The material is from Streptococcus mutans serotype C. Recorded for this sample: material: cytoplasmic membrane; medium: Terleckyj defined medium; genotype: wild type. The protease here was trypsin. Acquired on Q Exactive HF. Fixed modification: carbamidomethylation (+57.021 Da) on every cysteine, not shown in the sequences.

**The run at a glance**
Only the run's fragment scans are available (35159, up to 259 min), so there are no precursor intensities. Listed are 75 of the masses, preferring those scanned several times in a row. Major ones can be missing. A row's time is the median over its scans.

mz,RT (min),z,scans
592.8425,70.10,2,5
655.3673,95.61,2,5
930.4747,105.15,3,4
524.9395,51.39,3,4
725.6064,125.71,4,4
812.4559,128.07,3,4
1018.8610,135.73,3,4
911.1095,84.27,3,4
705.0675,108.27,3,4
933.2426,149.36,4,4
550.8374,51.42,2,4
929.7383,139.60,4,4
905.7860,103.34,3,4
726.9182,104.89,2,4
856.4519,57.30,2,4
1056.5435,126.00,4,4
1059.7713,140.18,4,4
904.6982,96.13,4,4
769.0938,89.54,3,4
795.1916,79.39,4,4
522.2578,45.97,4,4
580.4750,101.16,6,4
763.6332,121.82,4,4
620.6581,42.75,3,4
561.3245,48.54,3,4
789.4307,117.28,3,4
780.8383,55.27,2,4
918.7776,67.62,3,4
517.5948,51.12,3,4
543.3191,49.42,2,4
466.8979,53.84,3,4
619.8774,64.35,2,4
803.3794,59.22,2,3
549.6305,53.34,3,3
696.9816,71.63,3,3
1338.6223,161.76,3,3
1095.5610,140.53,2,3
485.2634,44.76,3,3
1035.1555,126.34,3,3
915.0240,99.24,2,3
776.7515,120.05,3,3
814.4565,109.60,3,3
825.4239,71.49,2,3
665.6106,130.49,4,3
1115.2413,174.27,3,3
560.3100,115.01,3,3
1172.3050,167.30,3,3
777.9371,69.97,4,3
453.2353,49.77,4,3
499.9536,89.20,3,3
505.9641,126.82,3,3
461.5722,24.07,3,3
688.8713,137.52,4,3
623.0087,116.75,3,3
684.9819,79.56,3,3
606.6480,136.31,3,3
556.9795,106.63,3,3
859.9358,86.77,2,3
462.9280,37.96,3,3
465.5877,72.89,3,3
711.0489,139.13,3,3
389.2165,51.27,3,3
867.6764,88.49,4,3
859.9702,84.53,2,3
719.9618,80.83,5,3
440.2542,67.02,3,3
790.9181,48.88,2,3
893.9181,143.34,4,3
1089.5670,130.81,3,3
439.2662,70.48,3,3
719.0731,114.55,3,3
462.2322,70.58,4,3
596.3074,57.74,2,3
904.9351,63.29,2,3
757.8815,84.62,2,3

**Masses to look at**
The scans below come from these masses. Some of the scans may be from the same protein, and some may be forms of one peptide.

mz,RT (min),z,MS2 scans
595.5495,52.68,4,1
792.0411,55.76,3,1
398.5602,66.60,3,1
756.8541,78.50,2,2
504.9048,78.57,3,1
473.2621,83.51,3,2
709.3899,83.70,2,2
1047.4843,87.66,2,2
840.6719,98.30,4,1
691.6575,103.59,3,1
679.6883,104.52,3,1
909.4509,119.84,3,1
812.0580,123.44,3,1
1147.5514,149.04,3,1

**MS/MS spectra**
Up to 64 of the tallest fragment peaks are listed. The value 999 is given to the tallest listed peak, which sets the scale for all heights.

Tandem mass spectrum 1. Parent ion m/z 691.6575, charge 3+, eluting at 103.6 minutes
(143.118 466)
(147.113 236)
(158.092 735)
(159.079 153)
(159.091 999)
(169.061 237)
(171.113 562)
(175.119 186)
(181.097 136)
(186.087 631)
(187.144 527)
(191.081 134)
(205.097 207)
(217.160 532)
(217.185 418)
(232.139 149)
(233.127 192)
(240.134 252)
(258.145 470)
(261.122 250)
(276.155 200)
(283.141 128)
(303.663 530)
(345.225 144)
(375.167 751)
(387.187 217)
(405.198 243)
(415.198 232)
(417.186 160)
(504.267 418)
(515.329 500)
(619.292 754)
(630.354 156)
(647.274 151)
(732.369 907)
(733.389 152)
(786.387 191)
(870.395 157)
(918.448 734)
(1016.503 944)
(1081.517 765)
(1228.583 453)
Annotated peaks: 147.113 y1, 158.092 a2, 159.091 imm. W, 169.061 b2-NH3, 186.087 b2, 233.127 internal-PY-CO, 258.145 y2-H2O, 261.122 internal-PY, 276.155 y2, 375.167 internal-PYN, 387.187 y3-H2O, 405.198 y3, 415.198 internal-WLD, 504.267 y4, 619.292 y5, 647.274 b6, 732.369 y6, 918.448 y7, 1081.517 y8, 1228.583 y9
Hits:
* NASPYNPTFYWLDVEEK	secure
Source protein: Glycoside hydrolase family 25 protein (IGS65_004515, A0AAX1K624)

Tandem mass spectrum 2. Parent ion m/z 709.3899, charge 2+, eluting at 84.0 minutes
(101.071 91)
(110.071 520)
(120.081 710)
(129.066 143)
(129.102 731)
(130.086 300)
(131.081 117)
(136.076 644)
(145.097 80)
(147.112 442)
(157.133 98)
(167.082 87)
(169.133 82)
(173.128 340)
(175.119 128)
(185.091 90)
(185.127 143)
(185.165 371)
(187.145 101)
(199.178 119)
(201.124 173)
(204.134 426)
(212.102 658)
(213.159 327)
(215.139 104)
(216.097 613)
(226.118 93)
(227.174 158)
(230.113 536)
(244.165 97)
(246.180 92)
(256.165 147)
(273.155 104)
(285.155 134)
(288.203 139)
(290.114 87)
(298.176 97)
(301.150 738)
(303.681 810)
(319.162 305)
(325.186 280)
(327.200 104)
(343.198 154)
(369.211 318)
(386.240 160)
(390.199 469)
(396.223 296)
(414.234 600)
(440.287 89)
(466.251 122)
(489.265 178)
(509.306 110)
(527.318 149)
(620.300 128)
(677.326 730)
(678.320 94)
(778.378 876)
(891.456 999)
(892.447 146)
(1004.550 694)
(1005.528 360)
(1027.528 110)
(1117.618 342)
Annotated peaks: 129.102 y1-H2O, 130.086 y1-NH3, 131.081 a2, 147.112 y1, 157.133 internal-AL-CO, 185.127 internal-AL, 187.145 internal-LT-CO, 199.178 internal-LI-CO, 204.134 y2, 212.102 b3-H2O, 215.139 internal-LT, 227.174 internal-LI, 230.113 b3, 256.165 internal-AAL, 273.155 a4, 290.114 internal-TGM, 301.150 b4, 319.162 y3, 343.198 internal-SAAL, 386.240 a5, 390.199 y4, 396.223 b5-H2O, 414.234 b5, 489.265 y5, 509.306 b6-H2O, 527.318 b6, 620.300 y6, 677.326 y7, 778.378 y8, 891.456 y9, 1004.550 y10, 1117.618 y11
Hits:
* ASAALILTGMVADGK	secure
Source protein: UDP-N-acetylglucosamine 1-carboxyvinyltransferase 1 (murA1, Q8DT57)

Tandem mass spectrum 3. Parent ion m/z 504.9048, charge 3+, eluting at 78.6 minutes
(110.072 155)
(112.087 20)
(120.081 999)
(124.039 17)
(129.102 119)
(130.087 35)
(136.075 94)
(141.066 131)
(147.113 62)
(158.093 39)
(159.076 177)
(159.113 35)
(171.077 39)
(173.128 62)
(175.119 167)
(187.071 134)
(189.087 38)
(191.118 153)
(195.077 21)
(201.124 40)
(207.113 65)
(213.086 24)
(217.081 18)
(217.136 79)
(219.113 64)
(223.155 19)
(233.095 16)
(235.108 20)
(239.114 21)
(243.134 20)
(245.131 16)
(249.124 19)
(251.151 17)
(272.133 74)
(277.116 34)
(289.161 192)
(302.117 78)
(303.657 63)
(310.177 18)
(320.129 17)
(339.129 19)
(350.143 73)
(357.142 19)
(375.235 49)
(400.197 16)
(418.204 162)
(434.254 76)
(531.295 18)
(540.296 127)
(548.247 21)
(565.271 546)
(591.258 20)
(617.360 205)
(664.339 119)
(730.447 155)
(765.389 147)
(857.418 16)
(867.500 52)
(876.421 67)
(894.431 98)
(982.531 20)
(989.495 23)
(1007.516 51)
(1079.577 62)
Annotated peaks: 112.087 imm. R-NH3, 120.081 imm. F, 158.093 y1-NH3, 159.076 a2, 171.077 internal-ST-H2O, 173.128 internal-TV-CO, 175.119 y1, 187.071 b2, 189.087 internal-ST, 201.124 internal-TV, 217.081 internal-ES, 217.136 internal-MI-CO, 233.095 internal-TM, 243.134 internal-IE, 245.131 internal-MI, 249.124 internal-FE-CO, 272.133 y2-NH3, 277.116 internal-FE, 289.161 y2, 302.117 internal-STM-H2O, 320.129 internal-STM, 357.142 b4-H2O, 400.197 y3-H2O, 418.204 y3, 548.247 y4-NH3, 565.271 y4, 664.339 y5, 765.389 y6, 876.421 y7-H2O, 894.431 y7, 989.495 y8-H2O, 1007.516 y8
Hits:
* GESTMIETVFENR	secure
Source protein: UDP-N-acetylglucosamine 1-carboxyvinyltransferase 1 (murA1, Q8DT57)
Probable second peptide in the scan: FATDPDHIIESLR [z=3] - 219.113 b2, 375.235 y3, 617.360 y5, 730.447 y6, 867.500 y7, 982.531 y8, 1079.577 y9

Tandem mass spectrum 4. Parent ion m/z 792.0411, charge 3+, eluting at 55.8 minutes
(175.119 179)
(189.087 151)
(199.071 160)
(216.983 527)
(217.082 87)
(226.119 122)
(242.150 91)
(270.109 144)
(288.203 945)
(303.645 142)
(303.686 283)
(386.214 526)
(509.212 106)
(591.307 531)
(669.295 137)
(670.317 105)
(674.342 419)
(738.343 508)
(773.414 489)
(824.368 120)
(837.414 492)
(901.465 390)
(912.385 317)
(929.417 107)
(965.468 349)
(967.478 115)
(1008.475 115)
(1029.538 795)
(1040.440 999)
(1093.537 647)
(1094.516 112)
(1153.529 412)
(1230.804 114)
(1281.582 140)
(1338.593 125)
Annotated peaks: 175.119 y1, 189.087 a2, 199.071 b2-H2O, 217.082 b2, 242.150 internal-QL, 270.109 b3-H2O, 288.203 y2, 591.307 y5, 669.295 b6, 674.342 y6-CH4SO, 738.343 y6, 773.414 y7-CH4SO, 837.414 y7, 912.385 b9, 965.468 y8, 1040.440 b10, 1093.537 y10, 1153.529 b11, 1281.582 b12, 1338.593 b13
Hits:
* DTAMIHGGEQLQGAQVM(ox)STDLR	secure
Source protein: UDP-N-acetylglucosamine 1-carboxyvinyltransferase 1 (murA1, Q8DT57)

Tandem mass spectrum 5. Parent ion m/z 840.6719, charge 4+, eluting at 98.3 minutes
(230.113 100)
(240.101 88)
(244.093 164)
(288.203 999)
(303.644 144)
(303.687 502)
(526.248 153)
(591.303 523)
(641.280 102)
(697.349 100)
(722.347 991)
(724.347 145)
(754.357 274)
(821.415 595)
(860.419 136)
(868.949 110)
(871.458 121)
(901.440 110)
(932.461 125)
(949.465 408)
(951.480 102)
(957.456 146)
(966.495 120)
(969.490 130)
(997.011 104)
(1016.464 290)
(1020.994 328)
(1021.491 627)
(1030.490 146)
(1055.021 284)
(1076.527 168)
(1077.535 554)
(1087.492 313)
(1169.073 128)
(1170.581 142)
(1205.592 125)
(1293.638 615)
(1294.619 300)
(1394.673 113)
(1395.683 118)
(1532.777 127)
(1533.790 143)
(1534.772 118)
Annotated peaks: 244.093 internal-GGE, 288.203 y2, 591.303 y5, 722.347 y6, 821.415 y7, 949.465 y8, 1020.994 b19²⁺, 1021.491 b19²⁺ iso1, 1077.535 y10, 1205.592 y11, 1532.777 b14, 1533.790 b14 iso1
Hits:
* MGLTSEILRDTAMIHGGEQLQGAQVMSTDLR picked at isotope +1	probable
Source protein: UDP-N-acetylglucosamine 1-carboxyvinyltransferase 1 (murA1, Q8DT57)

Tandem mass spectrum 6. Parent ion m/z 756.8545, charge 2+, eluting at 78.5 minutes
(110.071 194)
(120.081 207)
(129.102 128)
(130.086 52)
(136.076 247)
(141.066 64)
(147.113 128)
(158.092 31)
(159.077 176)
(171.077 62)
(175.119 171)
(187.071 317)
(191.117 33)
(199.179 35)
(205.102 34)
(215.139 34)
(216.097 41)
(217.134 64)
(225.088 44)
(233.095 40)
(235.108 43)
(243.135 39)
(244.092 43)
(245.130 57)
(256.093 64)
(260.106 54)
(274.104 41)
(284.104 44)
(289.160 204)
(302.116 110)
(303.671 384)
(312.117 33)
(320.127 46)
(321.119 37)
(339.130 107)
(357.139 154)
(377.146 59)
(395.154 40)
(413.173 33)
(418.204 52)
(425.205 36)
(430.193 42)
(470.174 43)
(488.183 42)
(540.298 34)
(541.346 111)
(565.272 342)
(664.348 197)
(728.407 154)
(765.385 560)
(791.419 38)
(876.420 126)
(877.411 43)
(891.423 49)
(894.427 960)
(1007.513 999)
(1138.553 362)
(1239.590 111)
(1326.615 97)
Same neutral mass as scan 3, at another charge and at about the same time. Shared peaks include that scan's y1, y2, y3, y4, y5, y6, y7 and y8.
Annotated peaks: 120.081 imm. F, 158.092 y1-NH3, 159.077 a2, 175.119 y1, 187.071 b2, 205.102 internal-TM-CO, 215.139 internal-IE-CO, 216.097 internal-EN-CO, 217.134 internal-MI-CO, 233.095 internal-TM, 243.135 internal-IE, 244.092 internal-EN, 245.130 internal-MI, 256.093 b3-H2O, 274.104 b3, 289.160 y2, 302.116 internal-STM-H2O, 320.127 internal-STM, 357.139 b4-H2O, 418.204 y3, 488.183 b5-H2O, 565.272 y4, 664.348 y5, 765.385 y6, 876.420 y7-H2O, 877.411 y7-NH3, 894.427 y7, 1007.513 y8, 1138.553 y9, 1239.590 y10, 1326.615 y11
Hits:
* GESTMIETVFENR	secure
Source protein: UDP-N-acetylglucosamine 1-carboxyvinyltransferase 1 (murA1, Q8DT57)

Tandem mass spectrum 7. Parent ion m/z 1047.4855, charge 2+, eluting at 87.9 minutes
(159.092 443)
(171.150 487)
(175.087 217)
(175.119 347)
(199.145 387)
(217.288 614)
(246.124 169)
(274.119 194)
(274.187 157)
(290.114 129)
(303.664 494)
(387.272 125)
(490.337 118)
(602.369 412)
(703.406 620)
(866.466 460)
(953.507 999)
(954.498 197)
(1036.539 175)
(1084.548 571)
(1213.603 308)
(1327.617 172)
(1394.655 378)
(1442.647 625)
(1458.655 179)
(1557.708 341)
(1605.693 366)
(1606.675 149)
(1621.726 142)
Annotated peaks: -
Hits: unassigned

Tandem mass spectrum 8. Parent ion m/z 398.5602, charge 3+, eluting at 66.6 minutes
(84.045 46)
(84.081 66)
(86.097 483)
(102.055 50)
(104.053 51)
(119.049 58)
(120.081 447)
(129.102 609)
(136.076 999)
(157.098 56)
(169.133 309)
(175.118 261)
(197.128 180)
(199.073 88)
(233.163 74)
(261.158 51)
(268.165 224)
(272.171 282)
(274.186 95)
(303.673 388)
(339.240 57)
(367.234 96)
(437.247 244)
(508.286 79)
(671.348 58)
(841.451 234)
Annotated peaks: 129.102 a2, 136.076 imm. Y, 157.098 b2, 169.133 internal-VP-CO, 175.118 y1, 197.128 internal-VP, 268.165 internal-PVA, 274.186 y2, 367.234 internal-VPVA, 437.247 y3, 508.286 y4, 671.348 y5, 841.451 y7
Hits:
* GVPVAVYAYVR	secure
Source protein: Glycoside hydrolase family 25 protein (IGS65_004515, A0AAX1K624)

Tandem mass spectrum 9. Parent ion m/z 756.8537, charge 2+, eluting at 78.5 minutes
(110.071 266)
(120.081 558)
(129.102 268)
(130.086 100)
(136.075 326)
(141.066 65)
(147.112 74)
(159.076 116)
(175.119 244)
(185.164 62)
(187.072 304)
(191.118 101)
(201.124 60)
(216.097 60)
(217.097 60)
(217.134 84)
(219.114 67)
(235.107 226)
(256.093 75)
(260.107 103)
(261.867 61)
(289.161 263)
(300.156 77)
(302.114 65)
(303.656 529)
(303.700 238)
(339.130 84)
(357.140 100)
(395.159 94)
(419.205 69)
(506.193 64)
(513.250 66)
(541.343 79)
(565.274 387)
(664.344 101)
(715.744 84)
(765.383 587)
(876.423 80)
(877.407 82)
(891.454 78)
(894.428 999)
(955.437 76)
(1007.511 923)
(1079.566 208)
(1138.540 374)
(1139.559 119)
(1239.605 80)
The same neutral mass as scan 3, at another charge and at about the same time. Shared peaks include scan 3's b2, y1, y2, y4, y5, y6, y7 and y8.
Annotated peaks: 120.081 imm. F, 159.076 a2, 175.119 y1, 187.072 b2, 201.124 internal-TV, 256.093 b3-H2O, 289.161 y2, 357.140 b4-H2O, 506.193 b5, 565.274 y4, 664.344 y5, 765.383 y6, 876.423 y7-H2O, 877.407 y7-NH3, 894.428 y7, 1007.511 y8, 1138.540 y9, 1239.605 y10
Hits:
* GESTMIETVFENR	secure
Source protein: UDP-N-acetylglucosamine 1-carboxyvinyltransferase 1 (murA1, Q8DT57)

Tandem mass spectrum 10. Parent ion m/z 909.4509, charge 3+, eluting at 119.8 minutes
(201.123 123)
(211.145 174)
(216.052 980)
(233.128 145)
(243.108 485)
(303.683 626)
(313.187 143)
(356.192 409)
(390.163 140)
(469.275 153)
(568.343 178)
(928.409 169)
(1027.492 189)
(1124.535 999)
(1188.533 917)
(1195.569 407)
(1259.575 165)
Annotated peaks: 243.108 b2, 356.192 b3, 390.163 internal-PYE, 469.275 b4, 568.343 b5, 928.409 y7, 1124.535 y9-CH4SO, 1188.533 y9, 1195.569 y10-CH4SO, 1259.575 y10
Hits:
* NQILVDATGDILDVAPYEYVSQM(ox)R	probable
Source protein: UDP-N-acetylglucosamine 1-carboxyvinyltransferase 1 (murA1, Q8DT57)

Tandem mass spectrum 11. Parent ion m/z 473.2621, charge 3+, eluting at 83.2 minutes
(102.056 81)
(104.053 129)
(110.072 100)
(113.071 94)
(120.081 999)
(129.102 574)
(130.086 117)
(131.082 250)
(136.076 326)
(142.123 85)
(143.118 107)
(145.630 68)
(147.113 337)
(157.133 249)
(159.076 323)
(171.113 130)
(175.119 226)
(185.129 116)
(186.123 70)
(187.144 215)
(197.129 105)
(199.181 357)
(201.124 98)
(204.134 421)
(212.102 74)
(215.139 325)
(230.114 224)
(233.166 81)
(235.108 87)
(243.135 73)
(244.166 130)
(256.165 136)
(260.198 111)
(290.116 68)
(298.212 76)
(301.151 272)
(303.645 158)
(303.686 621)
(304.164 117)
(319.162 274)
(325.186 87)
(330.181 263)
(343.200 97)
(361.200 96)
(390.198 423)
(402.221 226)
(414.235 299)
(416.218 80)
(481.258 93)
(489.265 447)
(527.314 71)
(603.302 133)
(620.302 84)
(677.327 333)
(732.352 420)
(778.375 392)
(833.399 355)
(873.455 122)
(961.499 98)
Same neutral mass as scan 2, in a different charge state. Recurring here: that scan's y1, y2, y3, y4, y5, y6, y7 and y8.
Annotated peaks: 104.053 imm. M, 129.102 y1-H2O, 130.086 y1-NH3, 131.082 a2, 147.113 y1, 159.076 b2, 186.123 y2-H2O, 204.134 y2, 212.102 b3-H2O, 230.114 b3, 256.165 internal-AAL, 290.116 internal-TGM, 298.212 internal-ALI, 301.151 b4, 319.162 y3, 343.200 internal-SAAL, 390.198 y4, 414.235 b5, 489.265 y5, 527.314 b6, 620.302 y6, 677.327 y7, 778.375 y8, 873.455 y9-H2O
Hits:
* ASAALILTGMVADGK	secure
Source protein: UDP-N-acetylglucosamine 1-carboxyvinyltransferase 1 (murA1, Q8DT57)

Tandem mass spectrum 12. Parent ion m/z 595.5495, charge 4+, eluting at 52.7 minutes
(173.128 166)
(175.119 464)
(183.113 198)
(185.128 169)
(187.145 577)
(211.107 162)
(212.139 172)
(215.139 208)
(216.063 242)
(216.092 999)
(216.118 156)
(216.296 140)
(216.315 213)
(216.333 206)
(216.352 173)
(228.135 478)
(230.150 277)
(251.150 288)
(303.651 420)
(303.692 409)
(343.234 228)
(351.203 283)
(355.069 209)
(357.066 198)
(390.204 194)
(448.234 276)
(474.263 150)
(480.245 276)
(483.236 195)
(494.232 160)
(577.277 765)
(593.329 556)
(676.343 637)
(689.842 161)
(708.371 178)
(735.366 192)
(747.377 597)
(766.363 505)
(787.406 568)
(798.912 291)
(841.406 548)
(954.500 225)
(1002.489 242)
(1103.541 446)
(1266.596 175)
Annotated peaks: 212.139 b2-H2O, 230.150 b2, 343.234 b3, 351.203 y3, 480.245 y4, 494.232 internal-DLHQ, 593.329 y5, 735.366 b6, 766.363 y13²⁺, 787.406 y7, 1002.489 y9, 1103.541 y10, 1266.596 y11
Hits:
* TKLNYDLHQYTSQGHIEGFK	secure
Source protein: Glycoside hydrolase family 25 protein (IGS65_004515, A0AAX1K624)

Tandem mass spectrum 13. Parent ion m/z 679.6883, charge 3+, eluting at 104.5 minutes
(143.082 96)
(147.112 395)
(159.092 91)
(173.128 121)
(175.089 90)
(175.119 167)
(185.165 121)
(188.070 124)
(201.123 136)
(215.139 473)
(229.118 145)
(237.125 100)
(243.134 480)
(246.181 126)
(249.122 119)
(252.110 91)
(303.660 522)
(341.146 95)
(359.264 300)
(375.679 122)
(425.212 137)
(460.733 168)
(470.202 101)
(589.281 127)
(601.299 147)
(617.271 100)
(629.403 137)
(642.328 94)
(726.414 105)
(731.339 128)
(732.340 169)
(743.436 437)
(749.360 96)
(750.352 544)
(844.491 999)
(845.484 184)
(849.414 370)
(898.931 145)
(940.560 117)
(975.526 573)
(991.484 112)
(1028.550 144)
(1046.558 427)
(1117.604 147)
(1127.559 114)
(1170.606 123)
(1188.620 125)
Annotated peaks: 143.082 internal-AA, 147.112 y1, 215.139 a2, 243.134 b2, 246.181 y2, 249.122 internal-TF, 359.264 y3, 601.299 b6-H2O, 629.403 y6, 726.414 y7-NH3, 732.340 b7-H2O, 743.436 y7, 750.352 b7, 844.491 y8, 849.414 b8, 975.526 y9, 991.484 b10, 1028.550 y10-H2O, 1046.558 y10, 1117.604 y11, 1188.620 y12
Hits:
* IEAGTFMVAAAMTNGNVLVK	secure
Source protein: UDP-N-acetylglucosamine 1-carboxyvinyltransferase 1 (murA1, Q8DT57)

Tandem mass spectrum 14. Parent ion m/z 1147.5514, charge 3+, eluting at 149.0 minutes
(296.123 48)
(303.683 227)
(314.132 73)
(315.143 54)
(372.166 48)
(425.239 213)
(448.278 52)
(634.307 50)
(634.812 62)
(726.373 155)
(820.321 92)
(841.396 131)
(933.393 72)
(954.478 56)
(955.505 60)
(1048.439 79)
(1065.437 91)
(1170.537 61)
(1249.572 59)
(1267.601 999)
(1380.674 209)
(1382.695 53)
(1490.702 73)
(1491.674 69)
Annotated peaks: 296.123 internal-PSE-H2O, 314.132 internal-PSE, 315.143 internal-WQ, 372.166 internal-GWQ, 425.239 internal-PIVD, 448.278 y4, 634.307 y11²⁺, 634.812 y11²⁺ iso1, 726.373 y6, 820.321 b8-H2O, 841.396 y7, 933.393 b9-H2O, 954.478 y8, 1048.439 b10-NH3, 1065.437 b10, 1170.537 y10, 1249.572 y11-H2O, 1267.601 y11, 1380.674 y12
Hits:
* NSDGDTFTLNPIVDISGWQLPSEIDYDTLSK	probable
Source protein: Glycoside hydrolase family 25 protein (IGS65_004515, A0AAX1K624)

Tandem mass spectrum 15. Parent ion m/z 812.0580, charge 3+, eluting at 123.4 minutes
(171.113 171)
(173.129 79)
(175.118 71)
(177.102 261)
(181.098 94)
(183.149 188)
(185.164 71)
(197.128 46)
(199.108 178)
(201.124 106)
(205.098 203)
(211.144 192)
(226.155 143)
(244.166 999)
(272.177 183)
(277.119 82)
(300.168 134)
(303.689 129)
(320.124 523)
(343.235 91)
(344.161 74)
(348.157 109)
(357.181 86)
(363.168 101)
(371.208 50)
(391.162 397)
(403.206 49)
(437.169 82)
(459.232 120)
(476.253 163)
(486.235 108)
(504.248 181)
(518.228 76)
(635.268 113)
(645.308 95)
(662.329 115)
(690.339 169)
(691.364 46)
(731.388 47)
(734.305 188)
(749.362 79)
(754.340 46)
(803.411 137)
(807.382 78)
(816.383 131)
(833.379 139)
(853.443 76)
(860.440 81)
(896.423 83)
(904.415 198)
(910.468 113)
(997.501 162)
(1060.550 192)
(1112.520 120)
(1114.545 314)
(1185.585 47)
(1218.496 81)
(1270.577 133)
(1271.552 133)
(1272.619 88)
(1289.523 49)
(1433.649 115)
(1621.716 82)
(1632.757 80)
Annotated peaks: 171.113 internal-AV, 177.102 a2, 181.098 internal-PT-H2O, 183.149 internal-IP-CO, 197.128 internal-VP, 199.108 internal-PT, 205.098 b2, 211.144 internal-IP, 226.155 y2-H2O, 244.166 y2, 277.119 internal-FE, 320.124 b3, 343.235 y3, 348.157 internal-FEA, 363.168 a4, 371.208 internal-AIW, 391.162 b4, 437.169 internal-YGTD, 476.253 a5, 486.235 b5-H2O, 504.248 b5, 635.268 internal-PTYGTD, 803.411 b7, 807.382 y15-H2O²⁺, 816.383 y15²⁺, 853.443 y7, 910.468 y8, 997.501 y9, 1112.520 y10, 1433.649 y13
Hits:
* GFDAIWIPTYGTDSGYFEAVPK	secure
Source protein: Glycoside hydrolase family 25 protein (IGS65_004515, A0AAX1K624)
Probable second peptide in the scan: TVSKDTVITDIMPLIYDSAAPIAVTDDNNR [z=4] - 175.118 y1, 201.124 b2, 403.206 y3, 734.305 y6, 833.379 y7, 904.415 y8, 1060.550 b10, 1114.545 y10, 1185.585 y11

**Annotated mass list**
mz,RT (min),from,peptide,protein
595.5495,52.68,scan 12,TKLNYDLHQYTSQGHIEGFK,Glycoside hydrolase family 25 protein (A0AAX1K624)
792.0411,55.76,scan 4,DTAMIHGGEQLQGAQVM(ox)STDLR,murA1
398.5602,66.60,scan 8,GVPVAVYAYVR,Glycoside hydrolase family 25 protein (A0AAX1K624)
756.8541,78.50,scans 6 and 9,GESTMIETVFENR,murA1
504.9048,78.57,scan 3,GESTMIETVFENR,murA1
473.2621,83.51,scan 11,ASAALILTGMVADGK,murA1
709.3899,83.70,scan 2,ASAALILTGMVADGK,murA1
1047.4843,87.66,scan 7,unlabelled,-
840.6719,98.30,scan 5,MGLTSEILRDTAMIHGGEQLQGAQVMSTDLR picked at isotope +1,murA1
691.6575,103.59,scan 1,NASPYNPTFYWLDVEEK,Glycoside hydrolase family 25 protein (A0AAX1K624)
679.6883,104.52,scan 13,IEAGTFMVAAAMTNGNVLVK,murA1
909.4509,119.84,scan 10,NQILVDATGDILDVAPYEYVSQM(ox)R,murA1
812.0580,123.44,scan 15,GFDAIWIPTYGTDSGYFEAVPK,Glycoside hydrolase family 25 protein (A0AAX1K624)
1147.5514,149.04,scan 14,NSDGDTFTLNPIVDISGWQLPSEIDYDTLSK,Glycoside hydrolase family 25 protein (A0AAX1K624)

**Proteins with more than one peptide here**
- Scans 1, 8, 12, 14 and 15: 5 peptides of Glycoside hydrolase family 25 protein (IGS65_004515, A0AAX1K624). These scans cover residues 57-87, 129-139, 156-172 and 214-255 of its 282 residues.
- Scans 2, 3, 4, 5, 6, 9, 10, 11 and 13: 6 peptides of UDP-N-acetylglucosamine 1-carboxyvinyltransferase 1 (murA1, Q8DT57). These scans cover residues 73-96, 237-256, 323-335 and 345-390 of its 423 residues.